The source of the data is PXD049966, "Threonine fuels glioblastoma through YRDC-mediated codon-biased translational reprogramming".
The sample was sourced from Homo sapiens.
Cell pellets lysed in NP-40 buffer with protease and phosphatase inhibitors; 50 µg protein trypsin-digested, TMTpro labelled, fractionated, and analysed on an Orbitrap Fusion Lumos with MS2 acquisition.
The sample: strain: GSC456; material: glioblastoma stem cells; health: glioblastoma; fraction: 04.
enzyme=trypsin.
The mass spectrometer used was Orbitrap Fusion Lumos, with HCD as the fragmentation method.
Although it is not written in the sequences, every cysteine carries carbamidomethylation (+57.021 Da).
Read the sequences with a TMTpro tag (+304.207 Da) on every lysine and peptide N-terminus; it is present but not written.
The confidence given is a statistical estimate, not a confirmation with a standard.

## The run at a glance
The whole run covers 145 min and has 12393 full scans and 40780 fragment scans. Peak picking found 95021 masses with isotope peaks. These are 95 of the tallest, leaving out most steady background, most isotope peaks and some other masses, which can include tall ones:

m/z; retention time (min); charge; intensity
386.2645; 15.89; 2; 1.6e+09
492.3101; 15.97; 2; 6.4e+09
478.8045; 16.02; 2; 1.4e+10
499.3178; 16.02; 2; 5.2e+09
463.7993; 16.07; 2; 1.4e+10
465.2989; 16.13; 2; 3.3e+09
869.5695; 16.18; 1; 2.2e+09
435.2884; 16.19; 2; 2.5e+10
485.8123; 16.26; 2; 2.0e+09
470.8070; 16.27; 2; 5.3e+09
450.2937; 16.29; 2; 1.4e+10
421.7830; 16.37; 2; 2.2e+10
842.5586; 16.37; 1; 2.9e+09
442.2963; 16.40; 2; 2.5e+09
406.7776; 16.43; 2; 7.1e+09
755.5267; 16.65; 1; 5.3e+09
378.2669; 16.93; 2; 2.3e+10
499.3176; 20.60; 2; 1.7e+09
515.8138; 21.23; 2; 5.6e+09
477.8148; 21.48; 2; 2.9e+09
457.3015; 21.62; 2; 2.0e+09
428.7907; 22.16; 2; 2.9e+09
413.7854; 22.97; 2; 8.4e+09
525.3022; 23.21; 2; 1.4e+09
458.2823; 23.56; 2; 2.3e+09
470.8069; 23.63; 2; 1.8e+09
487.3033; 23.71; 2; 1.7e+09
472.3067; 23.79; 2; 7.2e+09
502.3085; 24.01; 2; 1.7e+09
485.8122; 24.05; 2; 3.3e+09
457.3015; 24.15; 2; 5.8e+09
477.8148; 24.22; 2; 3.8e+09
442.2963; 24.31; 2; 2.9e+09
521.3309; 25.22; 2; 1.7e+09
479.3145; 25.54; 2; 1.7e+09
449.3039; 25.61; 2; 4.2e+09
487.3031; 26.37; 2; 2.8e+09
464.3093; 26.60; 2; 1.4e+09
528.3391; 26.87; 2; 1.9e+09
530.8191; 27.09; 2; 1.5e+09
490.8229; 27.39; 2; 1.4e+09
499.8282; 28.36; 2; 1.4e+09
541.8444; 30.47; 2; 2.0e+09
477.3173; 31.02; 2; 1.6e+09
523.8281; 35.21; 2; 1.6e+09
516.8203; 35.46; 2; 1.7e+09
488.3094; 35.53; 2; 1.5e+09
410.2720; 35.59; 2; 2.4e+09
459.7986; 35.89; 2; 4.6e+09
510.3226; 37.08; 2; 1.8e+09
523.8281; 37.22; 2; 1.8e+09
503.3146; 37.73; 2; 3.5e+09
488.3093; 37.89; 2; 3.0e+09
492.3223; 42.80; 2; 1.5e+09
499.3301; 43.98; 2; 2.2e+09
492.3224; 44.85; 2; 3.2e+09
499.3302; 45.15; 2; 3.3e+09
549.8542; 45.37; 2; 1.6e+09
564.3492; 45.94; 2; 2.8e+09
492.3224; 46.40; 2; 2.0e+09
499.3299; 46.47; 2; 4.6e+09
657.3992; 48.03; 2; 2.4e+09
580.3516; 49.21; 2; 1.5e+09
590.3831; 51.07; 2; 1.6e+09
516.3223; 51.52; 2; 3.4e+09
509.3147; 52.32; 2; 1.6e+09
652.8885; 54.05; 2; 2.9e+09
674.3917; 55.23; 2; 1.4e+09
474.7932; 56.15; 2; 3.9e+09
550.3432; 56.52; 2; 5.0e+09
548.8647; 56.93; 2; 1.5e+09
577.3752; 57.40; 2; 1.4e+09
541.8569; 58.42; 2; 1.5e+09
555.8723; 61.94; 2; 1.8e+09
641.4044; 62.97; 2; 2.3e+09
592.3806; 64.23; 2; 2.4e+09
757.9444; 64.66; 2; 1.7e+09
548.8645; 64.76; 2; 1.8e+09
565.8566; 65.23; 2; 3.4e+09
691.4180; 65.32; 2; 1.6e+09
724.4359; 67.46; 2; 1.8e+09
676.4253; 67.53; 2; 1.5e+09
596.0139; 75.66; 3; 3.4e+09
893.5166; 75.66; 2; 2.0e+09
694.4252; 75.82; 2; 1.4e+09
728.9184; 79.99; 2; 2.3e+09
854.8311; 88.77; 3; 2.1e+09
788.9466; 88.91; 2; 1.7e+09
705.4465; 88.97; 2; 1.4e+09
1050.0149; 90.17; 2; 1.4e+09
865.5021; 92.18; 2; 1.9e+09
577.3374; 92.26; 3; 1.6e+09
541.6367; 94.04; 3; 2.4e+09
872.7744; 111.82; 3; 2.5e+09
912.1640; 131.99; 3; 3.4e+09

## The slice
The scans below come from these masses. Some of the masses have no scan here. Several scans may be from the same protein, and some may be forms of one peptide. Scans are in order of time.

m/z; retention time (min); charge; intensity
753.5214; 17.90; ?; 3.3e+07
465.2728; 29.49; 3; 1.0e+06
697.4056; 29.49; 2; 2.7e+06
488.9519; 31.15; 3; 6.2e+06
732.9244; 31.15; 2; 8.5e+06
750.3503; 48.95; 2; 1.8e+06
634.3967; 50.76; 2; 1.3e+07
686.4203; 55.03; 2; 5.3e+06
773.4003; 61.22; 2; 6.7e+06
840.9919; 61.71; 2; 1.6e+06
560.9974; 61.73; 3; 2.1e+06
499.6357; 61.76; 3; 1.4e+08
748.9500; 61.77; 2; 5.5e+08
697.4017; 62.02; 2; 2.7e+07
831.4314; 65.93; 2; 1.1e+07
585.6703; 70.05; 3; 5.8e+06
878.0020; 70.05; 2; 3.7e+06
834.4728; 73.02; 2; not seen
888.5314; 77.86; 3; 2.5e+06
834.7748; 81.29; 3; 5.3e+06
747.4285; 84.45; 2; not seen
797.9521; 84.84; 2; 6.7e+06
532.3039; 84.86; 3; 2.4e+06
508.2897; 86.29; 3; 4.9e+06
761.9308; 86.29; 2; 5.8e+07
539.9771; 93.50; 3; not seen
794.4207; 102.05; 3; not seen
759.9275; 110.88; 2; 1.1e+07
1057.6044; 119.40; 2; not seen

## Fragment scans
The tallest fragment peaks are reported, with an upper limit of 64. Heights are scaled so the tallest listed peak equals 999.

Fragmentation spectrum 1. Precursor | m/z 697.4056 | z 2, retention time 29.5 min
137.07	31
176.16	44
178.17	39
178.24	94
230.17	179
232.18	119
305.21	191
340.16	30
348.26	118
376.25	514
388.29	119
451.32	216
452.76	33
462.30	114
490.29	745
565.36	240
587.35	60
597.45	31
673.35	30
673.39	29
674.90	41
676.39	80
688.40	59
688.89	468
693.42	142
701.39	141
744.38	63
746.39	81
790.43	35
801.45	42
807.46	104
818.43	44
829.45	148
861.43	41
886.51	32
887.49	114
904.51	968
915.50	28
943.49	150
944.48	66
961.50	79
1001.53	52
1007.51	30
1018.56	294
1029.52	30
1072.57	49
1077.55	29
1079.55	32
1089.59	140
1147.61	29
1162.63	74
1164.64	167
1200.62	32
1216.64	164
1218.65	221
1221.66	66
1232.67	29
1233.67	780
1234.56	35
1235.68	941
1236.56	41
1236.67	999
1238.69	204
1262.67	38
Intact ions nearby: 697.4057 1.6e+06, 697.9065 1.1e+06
Proposed peptide: ANPNQNK 99%
Source protein: ELAV-like protein 1 (ELAVL1, Q15717)
Peak labels: 451.32: y1, 565.36: y2, 693.42: y3, 807.46: y4, 904.51: y5, 452.76: y5++, 1018.56: y6, 376.25: b1, 490.29: b2, 587.35: b3, 701.39: b4, 829.45: b5, 943.49: b6, 676.39: y3-NH3, 790.43: y4-NH3, 887.49: y5-NH3, 1001.53: y6-NH3, 348.26: a1, 462.30: a2, 673.39: a4, 801.45: a5, 915.50: a6, 688.40: parent-H2O++, 688.89: parent-NH3++, 340.16: int PNQ, 305.21: whole tag

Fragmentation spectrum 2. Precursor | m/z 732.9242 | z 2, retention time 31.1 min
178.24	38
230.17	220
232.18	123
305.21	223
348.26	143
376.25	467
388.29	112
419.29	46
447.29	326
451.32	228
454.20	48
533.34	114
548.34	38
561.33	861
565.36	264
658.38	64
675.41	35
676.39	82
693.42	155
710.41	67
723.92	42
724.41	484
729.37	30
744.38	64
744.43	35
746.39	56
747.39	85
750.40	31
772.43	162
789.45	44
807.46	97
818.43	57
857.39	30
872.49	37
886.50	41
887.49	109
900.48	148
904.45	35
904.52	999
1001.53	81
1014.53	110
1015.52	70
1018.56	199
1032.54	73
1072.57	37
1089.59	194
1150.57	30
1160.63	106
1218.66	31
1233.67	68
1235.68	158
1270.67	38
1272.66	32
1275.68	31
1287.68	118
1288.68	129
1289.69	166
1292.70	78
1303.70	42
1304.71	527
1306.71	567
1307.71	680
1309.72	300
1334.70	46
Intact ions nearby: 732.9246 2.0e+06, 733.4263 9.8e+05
Against scan 1, the neutral mass is about 71.04 Da heavier. Shared peaks include that scan's b1, y1, y2, y3, y4, y5 and y6. Moved by the same mass: scan 1's b2 to 561.33 (b3 here), b3 to 658.38 (b4 here), b4 to 772.43 (b5 here), b5 to 900.48 (b6 here), b6 to 1014.53 (b7 here).
Proposed peptide: AANPNQNK 99%
Source protein: ELAV-like protein 1 (ELAVL1, Q15717)
Peak labels: 451.32: y1, 565.36: y2, 693.42: y3, 807.46: y4, 904.52: y5, 1018.56: y6, 1089.59: y7, 376.25: b1, 447.29: b2, 561.33: b3, 658.38: b4, 772.43: b5, 900.48: b6, 1014.53: b7, 548.34: y2-NH3, 675.41: y3-H2O, 676.39: y3-NH3, 789.45: y4-H2O, 887.49: y5-NH3, 1001.53: y6-NH3, 1072.57: y7-NH3, 348.26: a1, 419.29: a2, 533.34: a3, 744.43: a5, 872.49: a6, 723.92: parent-H2O++, 724.41: parent-NH3++, 454.20: int NPNQ, 305.21: whole tag

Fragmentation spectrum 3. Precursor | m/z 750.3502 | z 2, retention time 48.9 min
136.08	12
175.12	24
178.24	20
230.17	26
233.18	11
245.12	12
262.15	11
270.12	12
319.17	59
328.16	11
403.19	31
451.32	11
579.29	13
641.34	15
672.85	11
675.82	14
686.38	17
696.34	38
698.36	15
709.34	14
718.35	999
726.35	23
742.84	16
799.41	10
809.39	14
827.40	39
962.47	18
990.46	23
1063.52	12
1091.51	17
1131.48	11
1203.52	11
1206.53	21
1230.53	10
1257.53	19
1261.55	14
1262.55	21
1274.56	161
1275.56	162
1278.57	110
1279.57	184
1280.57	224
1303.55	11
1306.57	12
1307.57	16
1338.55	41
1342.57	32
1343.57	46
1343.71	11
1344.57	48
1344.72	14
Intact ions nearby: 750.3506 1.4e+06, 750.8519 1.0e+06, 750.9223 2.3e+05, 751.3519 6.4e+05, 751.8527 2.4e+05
Proposed peptide: GGCFTYTM[Oxidation]SR 90%
Source protein: Antigen peptide transporter 2 (TAP2, Q03519)
Peak labels: 175.12: y1, 262.15: y2, 579.29: b3, 726.35: b4, 827.40: b5, 990.46: b6, 1091.51: b7, 245.12: y2-NH3, 809.39: b5-H2O, 1307.57: b9-H2O, 698.36: a4, 799.41: a5, 962.47: a6, 1063.52: a7, 718.35: parent-CH4SO++, 136.08: Y immonium

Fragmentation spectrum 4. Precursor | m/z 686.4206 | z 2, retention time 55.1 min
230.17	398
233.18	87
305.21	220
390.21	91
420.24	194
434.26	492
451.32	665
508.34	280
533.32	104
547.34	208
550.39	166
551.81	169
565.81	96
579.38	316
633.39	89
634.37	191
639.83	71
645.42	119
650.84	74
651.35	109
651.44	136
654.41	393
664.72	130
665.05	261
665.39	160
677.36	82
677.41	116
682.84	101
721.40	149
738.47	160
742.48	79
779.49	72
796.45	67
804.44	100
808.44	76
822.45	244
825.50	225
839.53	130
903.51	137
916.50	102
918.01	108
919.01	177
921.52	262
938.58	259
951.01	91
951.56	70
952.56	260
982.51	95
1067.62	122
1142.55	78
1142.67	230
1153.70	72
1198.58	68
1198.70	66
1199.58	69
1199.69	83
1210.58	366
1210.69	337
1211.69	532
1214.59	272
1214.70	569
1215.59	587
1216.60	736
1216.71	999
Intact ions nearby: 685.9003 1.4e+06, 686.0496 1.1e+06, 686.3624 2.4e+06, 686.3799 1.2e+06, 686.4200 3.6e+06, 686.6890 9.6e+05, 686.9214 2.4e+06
Proposed peptide: ELSSTVK 99%
Source protein: Intron Large complex component GCFC2 (GCFC2, P16383)
Peak labels: 451.32: y1, 550.39: y2, 651.44: y3, 738.47: y4, 825.50: y5, 938.58: y6, 434.26: b1, 547.34: b2, 634.37: b3, 721.40: b4, 822.45: b5, 921.52: b6, 804.44: b5-H2O, 903.51: b6-H2O, 677.41: parent-H2O++, 305.21: whole tag

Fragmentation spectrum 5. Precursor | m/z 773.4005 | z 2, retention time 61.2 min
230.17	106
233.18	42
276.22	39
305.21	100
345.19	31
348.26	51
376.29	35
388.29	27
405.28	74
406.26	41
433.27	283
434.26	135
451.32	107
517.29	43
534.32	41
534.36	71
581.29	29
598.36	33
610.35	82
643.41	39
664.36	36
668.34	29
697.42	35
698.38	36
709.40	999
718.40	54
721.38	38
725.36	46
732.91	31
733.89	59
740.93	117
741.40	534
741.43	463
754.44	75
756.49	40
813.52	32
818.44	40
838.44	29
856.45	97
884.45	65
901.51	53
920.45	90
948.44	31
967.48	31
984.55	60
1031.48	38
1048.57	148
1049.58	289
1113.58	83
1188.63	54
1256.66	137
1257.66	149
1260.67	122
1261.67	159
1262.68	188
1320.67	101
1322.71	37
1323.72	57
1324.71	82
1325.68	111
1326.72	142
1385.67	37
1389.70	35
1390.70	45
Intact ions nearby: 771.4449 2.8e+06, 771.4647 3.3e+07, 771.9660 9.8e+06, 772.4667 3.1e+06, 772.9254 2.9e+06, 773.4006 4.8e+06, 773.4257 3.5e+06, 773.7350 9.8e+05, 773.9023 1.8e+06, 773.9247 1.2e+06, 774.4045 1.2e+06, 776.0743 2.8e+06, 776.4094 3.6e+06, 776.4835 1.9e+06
Proposed peptide: EM[Oxidation]FGYM[Oxidation]K 90%
Source protein: NADH dehydrogenase [ubiquinone] 1 subunit C2 (NDUFC2, O95298) (or a close relative)
Peak labels: 451.32: y1, 598.36: y2, 818.44: y4, 434.26: b1, 581.29: b2, 948.44: b5, 534.36: y2-CH4SO, 697.42: y3-CH4SO, 754.44: y4-CH4SO, 901.51: y5-CH4SO, 517.29: b2-CH4SO, 664.36: b3-CH4SO, 721.38: b4-CH4SO, 884.45: b5-CH4SO, 1031.48: b6-CH4SO, 406.26: a1, 920.45: a5, 741.40: parent-CH4SO++, 305.21: whole tag

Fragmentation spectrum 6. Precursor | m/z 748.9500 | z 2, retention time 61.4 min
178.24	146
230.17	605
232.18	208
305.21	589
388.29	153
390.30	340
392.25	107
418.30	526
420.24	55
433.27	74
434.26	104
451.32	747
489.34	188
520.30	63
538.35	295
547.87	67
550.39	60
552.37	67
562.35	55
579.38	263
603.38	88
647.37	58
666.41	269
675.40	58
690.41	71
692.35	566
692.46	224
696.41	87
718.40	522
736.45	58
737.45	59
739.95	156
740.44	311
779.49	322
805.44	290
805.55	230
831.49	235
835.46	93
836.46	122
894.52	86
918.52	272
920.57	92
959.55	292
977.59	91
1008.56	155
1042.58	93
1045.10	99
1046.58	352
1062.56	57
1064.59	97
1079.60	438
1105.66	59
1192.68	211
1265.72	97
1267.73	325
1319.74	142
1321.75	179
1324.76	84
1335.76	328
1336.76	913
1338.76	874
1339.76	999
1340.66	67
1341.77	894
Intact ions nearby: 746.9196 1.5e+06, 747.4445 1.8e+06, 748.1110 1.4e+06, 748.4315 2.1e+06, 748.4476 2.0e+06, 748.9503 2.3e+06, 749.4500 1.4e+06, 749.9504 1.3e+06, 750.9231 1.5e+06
Proposed peptide: SQGDILQK 99%
Source protein: Intron Large complex component GCFC2 (GCFC2, P16383)
Peak labels: 451.32: y1, 579.38: y2, 692.46: y3, 805.55: y4, 920.57: y5, 977.59: y6, 1105.66: y7, 392.25: b1, 520.30: b2, 692.35: b4, 805.44: b5, 918.52: b6, 1046.58: b7, 562.35: y2-NH3, 739.95: parent-H2O++, 740.44: parent-NH3++, 305.21: whole tag

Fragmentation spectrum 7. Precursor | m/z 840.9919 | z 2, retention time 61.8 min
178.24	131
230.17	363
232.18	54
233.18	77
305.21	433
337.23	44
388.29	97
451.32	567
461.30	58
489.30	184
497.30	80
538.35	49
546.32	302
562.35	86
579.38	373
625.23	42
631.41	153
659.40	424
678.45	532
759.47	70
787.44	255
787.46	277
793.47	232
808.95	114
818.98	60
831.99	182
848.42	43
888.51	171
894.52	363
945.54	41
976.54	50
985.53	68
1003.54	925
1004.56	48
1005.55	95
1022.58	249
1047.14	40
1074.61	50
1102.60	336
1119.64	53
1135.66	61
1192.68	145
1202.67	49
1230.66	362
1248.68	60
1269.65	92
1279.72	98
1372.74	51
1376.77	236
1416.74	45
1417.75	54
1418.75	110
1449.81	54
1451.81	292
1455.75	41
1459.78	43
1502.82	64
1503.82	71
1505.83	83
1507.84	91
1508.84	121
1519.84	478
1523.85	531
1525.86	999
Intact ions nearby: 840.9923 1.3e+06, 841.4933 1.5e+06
Proposed peptide: PSGLQTDVQK 99%
Source protein: Integrator complex subunit 14 (INTS14, Q96SY0)
Peak labels: 451.32: y1, 579.38: y2, 678.45: y3, 793.47: y4, 894.52: y5, 1022.58: y6, 1135.66: y7, 1192.68: y8, 1279.72: y9, 489.30: b2, 546.32: b3, 659.40: b4, 787.46: b5, 888.51: b6, 1003.54: b7, 1102.60: b8, 1230.66: b9, 562.35: y2-NH3, 1005.55: y6-NH3, 985.53: b7-H2O, 461.30: a2, 631.41: a4, 759.47: a5, 1074.61: a8, 1202.67: a9, 831.99: parent-H2O++, 305.21: whole tag

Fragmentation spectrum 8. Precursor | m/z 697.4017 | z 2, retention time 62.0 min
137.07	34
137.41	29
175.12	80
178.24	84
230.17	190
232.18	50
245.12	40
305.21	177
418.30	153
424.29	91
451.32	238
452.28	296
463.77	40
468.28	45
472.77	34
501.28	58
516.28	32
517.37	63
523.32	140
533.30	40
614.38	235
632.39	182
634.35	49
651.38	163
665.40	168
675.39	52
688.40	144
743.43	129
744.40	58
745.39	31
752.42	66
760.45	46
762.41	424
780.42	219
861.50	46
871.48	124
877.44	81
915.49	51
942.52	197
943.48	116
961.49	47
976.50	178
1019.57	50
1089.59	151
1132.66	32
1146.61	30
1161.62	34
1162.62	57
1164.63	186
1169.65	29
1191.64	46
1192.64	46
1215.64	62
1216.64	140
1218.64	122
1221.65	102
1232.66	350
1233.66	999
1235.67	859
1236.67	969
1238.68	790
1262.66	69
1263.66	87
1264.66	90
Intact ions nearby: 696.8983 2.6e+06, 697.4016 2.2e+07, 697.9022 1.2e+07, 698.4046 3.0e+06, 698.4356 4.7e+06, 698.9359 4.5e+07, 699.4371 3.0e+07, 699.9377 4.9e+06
Proposed peptide: LVDQTTGLSR 99%
Source protein: ELAV-like protein 1 (ELAVL1, Q15717)
Peak labels: 175.12: y1, 533.30: y5, 634.35: y6, 762.41: y7, 877.44: y8, 976.50: y9, 418.30: b1, 517.37: b2, 632.39: b3, 760.45: b4, 861.50: b5, 1019.57: b7, 1132.66: b8, 245.12: y2-NH3, 516.28: y5-NH3, 744.40: y7-H2O, 745.39: y7-NH3, 614.38: b3-H2O, 743.43: b4-NH3, 688.40: parent-H2O++, 305.21: whole tag

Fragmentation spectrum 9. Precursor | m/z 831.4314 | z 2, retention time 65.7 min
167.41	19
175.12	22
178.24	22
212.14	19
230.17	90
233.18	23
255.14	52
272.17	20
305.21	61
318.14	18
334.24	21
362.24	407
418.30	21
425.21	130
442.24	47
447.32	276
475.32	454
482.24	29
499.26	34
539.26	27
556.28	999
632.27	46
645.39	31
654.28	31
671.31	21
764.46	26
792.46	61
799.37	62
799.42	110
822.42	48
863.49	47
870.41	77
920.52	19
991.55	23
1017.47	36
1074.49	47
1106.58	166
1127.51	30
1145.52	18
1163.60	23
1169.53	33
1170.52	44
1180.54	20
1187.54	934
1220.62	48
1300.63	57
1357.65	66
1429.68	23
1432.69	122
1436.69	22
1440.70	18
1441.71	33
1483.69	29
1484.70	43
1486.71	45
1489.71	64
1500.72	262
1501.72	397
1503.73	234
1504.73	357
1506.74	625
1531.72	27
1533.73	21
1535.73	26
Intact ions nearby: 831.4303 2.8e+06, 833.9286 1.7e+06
Proposed peptide: GIP[Oxidation]GFAGADGGP[Oxidation]GPR 75%
Source protein: Collagen alpha-2(IV) chain (COL4A2, P08572), if the peptide is right
Peak labels: 175.12: y1, 272.17: y2, 442.24: y4, 499.26: y5, 556.28: y6, 671.31: y7, 799.37: y9, 870.41: y10, 1017.47: y11, 1074.49: y12, 1187.54: y13, 1300.63: y14, 362.24: b1, 475.32: b2, 645.39: b4, 792.46: b5, 863.49: b6, 920.52: b7, 991.55: b8, 1106.58: b9, 1163.60: b10, 1220.62: b11, 255.14: y2-NH3, 425.21: y4-NH3, 482.24: y5-NH3, 539.26: y6-NH3, 654.28: y7-NH3, 1169.53: y13-H2O, 1170.52: y13-NH3, 334.24: a1, 447.32: a2, 764.46: a5, 822.42: parent-H2O++, 318.14: int P[Oxidation]GF, 305.21: whole tag

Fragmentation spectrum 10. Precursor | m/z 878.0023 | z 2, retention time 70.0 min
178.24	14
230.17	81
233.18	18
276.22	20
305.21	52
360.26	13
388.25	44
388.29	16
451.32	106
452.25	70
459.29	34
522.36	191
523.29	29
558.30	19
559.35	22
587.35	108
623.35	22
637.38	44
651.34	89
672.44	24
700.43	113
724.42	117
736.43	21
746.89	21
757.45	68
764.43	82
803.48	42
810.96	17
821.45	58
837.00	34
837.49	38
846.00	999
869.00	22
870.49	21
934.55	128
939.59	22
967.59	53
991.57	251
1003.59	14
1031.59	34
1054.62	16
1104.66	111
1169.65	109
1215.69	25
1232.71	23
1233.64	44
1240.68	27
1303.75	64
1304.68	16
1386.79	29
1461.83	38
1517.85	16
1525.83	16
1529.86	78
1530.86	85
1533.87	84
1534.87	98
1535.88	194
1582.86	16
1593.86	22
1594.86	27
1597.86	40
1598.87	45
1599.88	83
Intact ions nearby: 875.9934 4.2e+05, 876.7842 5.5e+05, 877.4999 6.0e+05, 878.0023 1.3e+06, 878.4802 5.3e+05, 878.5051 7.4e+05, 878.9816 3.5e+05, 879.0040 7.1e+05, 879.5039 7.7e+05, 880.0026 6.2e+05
Proposed peptide: M[Oxidation]AQLGPISDAK 99%
Source protein: Integrator complex subunit 14 (INTS14, Q96SY0)
Peak labels: 451.32: y1, 522.36: y2, 637.38: y3, 724.42: y4, 837.49: y5, 934.55: y6, 991.57: y7, 1104.66: y8, 1232.71: y9, 1303.75: y10, 452.25: b1, 523.29: b2, 651.34: b3, 764.43: b4, 821.45: b5, 1031.59: b7, 1233.64: b9, 1304.68: b10, 1215.69: y9-NH3, 459.29: b2-CH4SO, 587.35: b3-CH4SO, 700.43: b4-CH4SO, 757.45: b5-CH4SO, 967.59: b7-CH4SO, 1054.62: b8-CH4SO, 1169.65: b9-CH4SO, 1240.68: b10-CH4SO, 623.35: a3, 736.43: a4, 1003.59: a7, 846.00: parent-CH4SO++, 869.00: parent-H2O++, 305.21: whole tag

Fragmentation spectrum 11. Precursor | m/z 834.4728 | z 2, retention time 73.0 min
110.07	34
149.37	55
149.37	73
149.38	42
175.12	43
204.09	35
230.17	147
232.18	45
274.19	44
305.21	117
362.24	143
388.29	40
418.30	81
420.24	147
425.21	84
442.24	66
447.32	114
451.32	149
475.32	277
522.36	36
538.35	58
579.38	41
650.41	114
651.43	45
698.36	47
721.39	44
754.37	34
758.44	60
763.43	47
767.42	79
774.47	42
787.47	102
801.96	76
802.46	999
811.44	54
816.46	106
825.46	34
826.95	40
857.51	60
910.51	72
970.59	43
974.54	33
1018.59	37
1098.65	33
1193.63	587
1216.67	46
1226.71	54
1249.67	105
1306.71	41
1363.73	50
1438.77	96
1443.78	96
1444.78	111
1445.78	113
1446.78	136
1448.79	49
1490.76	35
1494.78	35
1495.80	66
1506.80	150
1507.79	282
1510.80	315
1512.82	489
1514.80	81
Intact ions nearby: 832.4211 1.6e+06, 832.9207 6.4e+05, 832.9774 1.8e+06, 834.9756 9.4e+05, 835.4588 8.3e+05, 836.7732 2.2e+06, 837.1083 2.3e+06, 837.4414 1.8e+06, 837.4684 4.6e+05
Proposed peptide: GLPGEVLGAQP[Oxidation]GPR 70%
Source protein: Collagen alpha-2(IV) chain (COL4A2, P08572), if the peptide is right
Peak labels: 175.12: y1, 442.24: y4, 698.36: y7, 811.44: y8, 910.51: y9, 1193.63: y12, 1306.71: y13, 362.24: b1, 475.32: b2, 758.44: b5, 857.51: b6, 970.59: b7, 1098.65: b9, 1226.71: b10, 425.21: y4-NH3, 447.32: a2, 305.21: whole tag

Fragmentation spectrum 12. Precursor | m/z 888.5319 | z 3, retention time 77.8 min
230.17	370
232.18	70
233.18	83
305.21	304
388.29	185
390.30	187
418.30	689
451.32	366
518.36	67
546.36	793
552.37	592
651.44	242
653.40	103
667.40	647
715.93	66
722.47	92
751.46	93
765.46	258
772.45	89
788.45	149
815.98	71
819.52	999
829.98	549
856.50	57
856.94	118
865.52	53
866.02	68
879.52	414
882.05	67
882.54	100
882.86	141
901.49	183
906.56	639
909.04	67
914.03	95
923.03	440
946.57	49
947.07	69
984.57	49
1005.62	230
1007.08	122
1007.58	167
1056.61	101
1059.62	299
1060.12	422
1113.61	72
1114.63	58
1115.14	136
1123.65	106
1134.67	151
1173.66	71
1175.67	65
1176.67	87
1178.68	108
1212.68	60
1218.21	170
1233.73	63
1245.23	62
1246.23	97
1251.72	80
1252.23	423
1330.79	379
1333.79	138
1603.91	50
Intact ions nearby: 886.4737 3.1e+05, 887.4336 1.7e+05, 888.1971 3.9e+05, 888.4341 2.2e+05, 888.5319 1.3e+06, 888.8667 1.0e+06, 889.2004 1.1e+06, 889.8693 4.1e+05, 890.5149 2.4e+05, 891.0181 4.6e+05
Proposed peptide: IQPEEKPVEVSPAVTK 99%
Source protein: Spartin (SPART, Q8N0X7)
Peak labels: 451.32: y1, 552.37: y2, 651.44: y3, 722.47: y4, 819.52: y5, 906.56: y6, 1005.62: y7, 1134.67: y8, 1233.73: y9, 1330.79: y10, 882.05: y11++, 946.57: y12++, 1059.62: y14++, 1123.65: y15++, 418.30: b1, 546.36: b2, 772.45: b4, 901.49: b5, 1333.79: b6, 667.40: b6++, 715.93: b7++, 765.46: b8++, 829.98: b9++, 879.52: b10++, 923.03: b11++, 1007.08: b13++, 1056.61: b14++, 1114.63: y15-H2O++, 1115.14: y15-NH3++, 914.03: b11-H2O++, 390.30: a1, 518.36: a2, 882.86: parent-NH3+++, 788.45: int PEEK, 984.57: int PEEKPV, 305.21: whole tag, 882.54: y11++ iso1, 947.07: y12++ iso1, 1007.58: b13++ iso1, 1060.12: y14++ iso1

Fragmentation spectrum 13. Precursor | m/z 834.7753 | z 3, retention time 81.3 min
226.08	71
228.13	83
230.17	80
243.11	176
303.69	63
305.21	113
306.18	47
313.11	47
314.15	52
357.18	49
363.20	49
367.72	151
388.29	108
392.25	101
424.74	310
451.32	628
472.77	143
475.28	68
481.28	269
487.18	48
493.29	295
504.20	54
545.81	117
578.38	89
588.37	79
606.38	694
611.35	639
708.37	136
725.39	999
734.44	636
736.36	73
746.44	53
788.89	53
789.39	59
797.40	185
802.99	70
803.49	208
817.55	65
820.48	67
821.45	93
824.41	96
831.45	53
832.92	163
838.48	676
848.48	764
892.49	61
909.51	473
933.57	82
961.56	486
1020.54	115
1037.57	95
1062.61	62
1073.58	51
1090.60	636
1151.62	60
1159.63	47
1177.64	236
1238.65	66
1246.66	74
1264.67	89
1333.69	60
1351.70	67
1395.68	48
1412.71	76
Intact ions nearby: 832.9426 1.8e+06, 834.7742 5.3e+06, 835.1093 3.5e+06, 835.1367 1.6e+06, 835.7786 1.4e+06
Proposed peptide: STIQNLESSSNQALNCK 99%
Source protein: Intron Large complex component GCFC2 (GCFC2, P16383)
Peak labels: 451.32: y1, 611.35: y2, 306.18: y2++, 725.39: y3, 363.20: y3++, 838.48: y4, 909.51: y5, 1037.57: y6, 1151.62: y7, 1238.65: y8, 1412.71: y10, 392.25: b1, 493.29: b2, 606.38: b3, 734.44: b4, 848.48: b5, 961.56: b6, 1090.60: b7, 1177.64: b8, 1264.67: b9, 1351.70: b10, 708.37: y3-NH3, 821.45: y4-NH3, 892.49: y5-NH3, 1020.54: y6-NH3, 1395.68: y10-NH3, 475.28: b2-H2O, 588.37: b3-H2O, 831.45: b5-NH3, 1073.58: b7-NH3, 1159.63: b8-H2O, 1246.66: b9-H2O, 1333.69: b10-H2O, 578.38: a3, 820.48: a5, 933.57: a6, 1062.61: a7, 228.13: int NL, 243.11: int QN, 314.15: int NQA, 357.18: int NLE, 305.21: whole tag

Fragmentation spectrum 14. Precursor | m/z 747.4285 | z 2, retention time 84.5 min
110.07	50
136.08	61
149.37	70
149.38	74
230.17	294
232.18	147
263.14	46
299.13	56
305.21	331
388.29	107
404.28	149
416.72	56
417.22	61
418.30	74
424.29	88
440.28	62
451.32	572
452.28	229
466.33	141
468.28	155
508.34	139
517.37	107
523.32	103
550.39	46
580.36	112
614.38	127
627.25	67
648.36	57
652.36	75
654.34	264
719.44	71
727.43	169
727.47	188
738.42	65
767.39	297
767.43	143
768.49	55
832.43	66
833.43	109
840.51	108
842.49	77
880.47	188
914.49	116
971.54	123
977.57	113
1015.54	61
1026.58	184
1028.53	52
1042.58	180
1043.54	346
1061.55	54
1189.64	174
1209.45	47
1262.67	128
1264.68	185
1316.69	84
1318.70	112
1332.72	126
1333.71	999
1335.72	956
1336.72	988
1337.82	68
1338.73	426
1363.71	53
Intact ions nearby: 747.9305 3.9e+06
Proposed peptide: YGEIFEK 95%
Source protein: NADH dehydrogenase [ubiquinone] 1 subunit C2 (NDUFC2, O95298)
Peak labels: 451.32: y1, 580.36: y2, 727.43: y3, 840.51: y4, 1026.58: y6, 468.28: b1, 654.34: b3, 767.43: b4, 914.49: b5, 1043.54: b6, 440.28: a1, 1015.54: a6, 738.42: parent-H2O++, 136.08: Y immonium, 305.21: whole tag

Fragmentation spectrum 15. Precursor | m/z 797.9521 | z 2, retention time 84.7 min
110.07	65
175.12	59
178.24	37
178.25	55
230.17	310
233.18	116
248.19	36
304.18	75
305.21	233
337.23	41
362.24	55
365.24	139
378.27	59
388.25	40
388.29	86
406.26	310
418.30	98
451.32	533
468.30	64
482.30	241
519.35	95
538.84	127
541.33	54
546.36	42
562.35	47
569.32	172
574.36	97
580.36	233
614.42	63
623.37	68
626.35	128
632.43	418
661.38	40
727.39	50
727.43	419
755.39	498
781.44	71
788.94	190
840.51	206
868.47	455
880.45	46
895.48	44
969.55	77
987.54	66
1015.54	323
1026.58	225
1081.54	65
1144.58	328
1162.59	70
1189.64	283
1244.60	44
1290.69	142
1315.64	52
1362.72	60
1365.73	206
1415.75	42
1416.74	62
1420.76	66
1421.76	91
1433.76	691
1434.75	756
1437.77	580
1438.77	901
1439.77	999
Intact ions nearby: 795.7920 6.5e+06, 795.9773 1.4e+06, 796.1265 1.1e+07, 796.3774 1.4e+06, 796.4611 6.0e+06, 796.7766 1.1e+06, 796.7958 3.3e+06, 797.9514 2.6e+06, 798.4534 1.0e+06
Against scan 14, the neutral mass is about 101.05 Da heavier. The peaks in common include scan 14's y1, y2, y3, y4 and y6. Moved by the same mass: that scan's b1 to 569.32 (b2 here), b3 to 755.39 (b4 here), b4 to 868.47 (b5 here), b5 to 1015.54 (b6 here), b6 to 1144.58 (b7 here).
Proposed peptide: TYGEIFEK 99%
Source protein: NADH dehydrogenase [ubiquinone] 1 subunit C2 (NDUFC2, O95298)
Peak labels: 451.32: y1, 580.36: y2, 727.43: y3, 840.51: y4, 969.55: y5, 1026.58: y6, 1189.64: y7, 406.26: b1, 569.32: b2, 626.35: b3, 755.39: b4, 868.47: b5, 1015.54: b6, 1144.58: b7, 562.35: y2-H2O, 378.27: a1, 541.33: a2, 727.39: a4, 987.54: a6, 788.94: parent-H2O++, 305.21: whole tag

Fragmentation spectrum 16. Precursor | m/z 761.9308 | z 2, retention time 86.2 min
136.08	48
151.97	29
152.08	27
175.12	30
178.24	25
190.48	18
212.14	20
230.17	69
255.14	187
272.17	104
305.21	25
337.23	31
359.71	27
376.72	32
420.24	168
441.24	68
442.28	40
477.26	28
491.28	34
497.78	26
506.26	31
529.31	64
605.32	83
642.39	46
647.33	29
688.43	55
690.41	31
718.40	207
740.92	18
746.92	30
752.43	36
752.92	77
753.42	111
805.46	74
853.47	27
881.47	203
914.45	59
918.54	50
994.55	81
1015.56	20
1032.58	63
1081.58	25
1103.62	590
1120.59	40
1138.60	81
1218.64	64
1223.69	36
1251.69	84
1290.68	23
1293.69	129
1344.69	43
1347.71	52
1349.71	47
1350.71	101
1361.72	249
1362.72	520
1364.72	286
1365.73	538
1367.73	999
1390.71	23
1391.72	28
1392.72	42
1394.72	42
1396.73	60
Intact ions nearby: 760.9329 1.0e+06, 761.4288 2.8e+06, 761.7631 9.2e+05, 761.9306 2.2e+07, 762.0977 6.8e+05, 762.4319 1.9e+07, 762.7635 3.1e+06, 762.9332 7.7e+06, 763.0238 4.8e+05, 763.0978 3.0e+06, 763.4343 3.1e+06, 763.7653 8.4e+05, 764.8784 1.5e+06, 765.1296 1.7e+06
Proposed peptide: DANLYISGLPR 99%
Source protein: ELAV-like protein 1 (ELAVL1, Q15717)
Peak labels: 175.12: y1, 272.17: y2, 442.28: y4, 529.31: y5, 642.39: y6, 805.46: y7, 918.54: y8, 1032.58: y9, 1103.62: y10, 420.24: b1, 491.28: b2, 605.32: b3, 718.40: b4, 881.47: b5, 994.55: b6, 1081.58: b7, 1138.60: b8, 1251.69: b9, 255.14: y2-NH3, 1015.56: y9-NH3, 1120.59: b8-H2O, 690.41: a4, 853.47: a5, 1223.69: a9, 752.92: parent-H2O++, 753.42: parent-NH3++, 136.08: Y immonium, 305.21: whole tag

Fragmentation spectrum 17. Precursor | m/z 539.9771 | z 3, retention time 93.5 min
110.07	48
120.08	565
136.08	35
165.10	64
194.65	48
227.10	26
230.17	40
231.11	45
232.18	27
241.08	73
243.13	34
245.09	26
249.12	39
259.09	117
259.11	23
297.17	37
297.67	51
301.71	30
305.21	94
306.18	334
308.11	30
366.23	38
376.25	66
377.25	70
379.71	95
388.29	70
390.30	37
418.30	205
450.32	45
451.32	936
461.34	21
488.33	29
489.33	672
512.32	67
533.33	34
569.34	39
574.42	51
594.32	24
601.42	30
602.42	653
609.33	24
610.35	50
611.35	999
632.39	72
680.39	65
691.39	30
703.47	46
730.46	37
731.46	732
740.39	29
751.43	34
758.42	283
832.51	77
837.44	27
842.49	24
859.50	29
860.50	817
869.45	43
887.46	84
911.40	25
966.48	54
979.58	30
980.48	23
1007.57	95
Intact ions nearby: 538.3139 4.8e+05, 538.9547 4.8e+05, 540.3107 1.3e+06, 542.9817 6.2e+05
Proposed peptide: DLVVFECK 90%; alternatively LDVVFECK 10%
Source protein: RAS guanyl-releasing protein 1 (RASGRP1, O95267)
Peak labels for the first candidate: 451.32: y1, 611.35: y2, 306.18: y2++, 740.39: y3, 887.46: y4, 533.33: b2, 632.39: b3, 731.46: b4, 1007.57: b6, 594.32: y2-NH3, 297.67: y2-NH3++, 869.45: y4-H2O, 703.47: a4, 979.58: a6, 120.08: F immonium, 305.21: whole tag

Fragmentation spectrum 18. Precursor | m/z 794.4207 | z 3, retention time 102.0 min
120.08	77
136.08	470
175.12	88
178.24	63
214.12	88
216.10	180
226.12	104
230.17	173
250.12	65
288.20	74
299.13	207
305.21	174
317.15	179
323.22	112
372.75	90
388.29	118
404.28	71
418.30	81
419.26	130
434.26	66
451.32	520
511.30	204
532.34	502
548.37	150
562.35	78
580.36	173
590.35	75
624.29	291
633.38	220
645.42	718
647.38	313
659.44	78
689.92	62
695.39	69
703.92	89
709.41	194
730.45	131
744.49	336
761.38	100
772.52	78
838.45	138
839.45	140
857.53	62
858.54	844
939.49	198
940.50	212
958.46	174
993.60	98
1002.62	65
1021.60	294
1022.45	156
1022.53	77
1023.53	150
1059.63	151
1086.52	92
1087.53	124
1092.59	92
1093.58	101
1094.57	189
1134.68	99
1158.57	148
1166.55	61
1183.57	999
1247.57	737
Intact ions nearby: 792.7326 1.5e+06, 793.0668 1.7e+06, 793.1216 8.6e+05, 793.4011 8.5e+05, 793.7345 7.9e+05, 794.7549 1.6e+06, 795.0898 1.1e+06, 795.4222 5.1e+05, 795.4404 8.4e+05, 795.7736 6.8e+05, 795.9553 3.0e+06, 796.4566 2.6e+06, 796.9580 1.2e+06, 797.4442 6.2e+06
Proposed peptide: NLIVNYLPQNM[Oxidation]TQDELR 99%
Source protein: ELAV-like protein 1 (ELAVL1, Q15717)
Peak labels: 175.12: y1, 288.20: y2, 761.38: y6, 1022.45: y8, 1247.57: y10, 624.29: y10++, 419.26: b1, 532.34: b2, 645.42: b3, 744.49: b4, 858.54: b5, 1021.60: b6, 1134.68: b7, 958.46: y8-CH4SO, 1086.52: y9-CH4SO, 1183.57: y10-CH4SO, 993.60: a6, 136.08: Y immonium, 305.21: whole tag, 1087.53: y9-CH4SO iso1

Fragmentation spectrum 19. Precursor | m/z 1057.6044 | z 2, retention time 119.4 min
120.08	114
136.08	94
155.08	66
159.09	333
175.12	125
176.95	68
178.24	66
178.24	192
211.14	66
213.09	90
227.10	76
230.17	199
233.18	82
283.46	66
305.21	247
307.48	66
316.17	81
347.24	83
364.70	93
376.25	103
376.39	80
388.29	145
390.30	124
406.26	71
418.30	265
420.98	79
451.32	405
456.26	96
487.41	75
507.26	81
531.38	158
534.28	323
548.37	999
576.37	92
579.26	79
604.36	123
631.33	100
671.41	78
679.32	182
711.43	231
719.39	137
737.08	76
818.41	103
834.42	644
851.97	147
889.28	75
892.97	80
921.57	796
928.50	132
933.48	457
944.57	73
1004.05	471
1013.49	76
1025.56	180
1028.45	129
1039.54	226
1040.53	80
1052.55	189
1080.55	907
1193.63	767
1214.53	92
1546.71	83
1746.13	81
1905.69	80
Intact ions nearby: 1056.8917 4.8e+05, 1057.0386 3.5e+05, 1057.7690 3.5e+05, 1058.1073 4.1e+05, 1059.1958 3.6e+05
Proposed peptide: AVEDDVFIPLYPK 99%
Source protein: Intron Large complex component GCFC2 (GCFC2, P16383)
Peak labels: 451.32: y1, 548.37: y2, 711.43: y3, 921.57: y5, 376.25: b1, 604.36: b3, 719.39: b4, 834.42: b5, 933.48: b6, 1080.55: b7, 1193.63: b8, 576.37: a3, 1052.55: a7, 211.14: int IP, 120.08: F immonium, 136.08: Y immonium, 305.21: whole tag

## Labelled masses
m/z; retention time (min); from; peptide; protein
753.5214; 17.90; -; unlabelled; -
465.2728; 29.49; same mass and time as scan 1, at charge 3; ANPNQNK; ELAVL1
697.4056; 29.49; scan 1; ANPNQNK; ELAVL1
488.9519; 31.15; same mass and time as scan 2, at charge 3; AANPNQNK; ELAVL1
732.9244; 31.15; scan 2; AANPNQNK; ELAVL1
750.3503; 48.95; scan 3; GGCFTYTM[Oxidation]SR; TAP2
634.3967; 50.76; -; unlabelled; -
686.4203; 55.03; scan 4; ELSSTVK; GCFC2
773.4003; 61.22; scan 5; EM[Oxidation]FGYM[Oxidation]K; NDUFC2 (or a close relative)
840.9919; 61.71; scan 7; PSGLQTDVQK; INTS14
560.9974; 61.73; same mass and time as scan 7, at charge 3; PSGLQTDVQK; INTS14
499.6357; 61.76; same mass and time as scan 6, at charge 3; SQGDILQK; GCFC2
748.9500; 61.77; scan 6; SQGDILQK; GCFC2
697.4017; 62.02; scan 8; LVDQTTGLSR; ELAVL1
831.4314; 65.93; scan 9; GIP[Oxidation]GFAGADGGP[Oxidation]GPR (uncertain); COL4A2, if the peptide is right
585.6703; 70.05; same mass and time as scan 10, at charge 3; M[Oxidation]AQLGPISDAK; INTS14
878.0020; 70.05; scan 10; M[Oxidation]AQLGPISDAK; INTS14
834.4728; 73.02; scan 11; GLPGEVLGAQP[Oxidation]GPR (uncertain); COL4A2, if the peptide is right
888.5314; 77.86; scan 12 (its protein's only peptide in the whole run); IQPEEKPVEVSPAVTK; SPART (rests on one peptide)
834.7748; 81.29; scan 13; STIQNLESSSNQALNCK; GCFC2
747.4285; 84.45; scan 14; YGEIFEK; NDUFC2
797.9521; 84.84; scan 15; TYGEIFEK; NDUFC2
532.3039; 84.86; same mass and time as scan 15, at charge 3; TYGEIFEK; NDUFC2
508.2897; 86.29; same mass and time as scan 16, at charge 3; DANLYISGLPR; ELAVL1
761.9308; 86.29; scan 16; DANLYISGLPR; ELAVL1
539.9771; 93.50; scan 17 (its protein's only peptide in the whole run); DLVVFECK; RASGRP1 (rests on one peptide)
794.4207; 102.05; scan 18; NLIVNYLPQNM[Oxidation]TQDELR; ELAVL1
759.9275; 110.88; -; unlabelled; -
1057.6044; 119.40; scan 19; AVEDDVFIPLYPK; GCFC2

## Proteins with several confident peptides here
- Scans 1, 2, 8, 16 and 18: 5 peptides of ELAV-like protein 1 (ELAVL1, Q15717). These scans cover residues 21-37, 105-115, 138-147 and 184-191 of its 326 residues.
- Scans 4, 6, 13 and 19: 4 peptides of Intron Large complex component GCFC2 (GCFC2, P16383). These scans cover residues 127-133, 305-321, 445-452 and 617-629 of its 781 residues.
- Scans 5, 14 and 15: 3 peptides of NADH dehydrogenase [ubiquinone] 1 subunit C2 (NDUFC2, O95298). These scans cover residues 88-94 and 107-114 of its 119 residues. 1 of the peptides could also come from a close relative.
- Scans 7 and 10: 2 peptides of Integrator complex subunit 14 (INTS14, Q96SY0). These scans cover residues 366-376 and 409-418 of its 518 residues.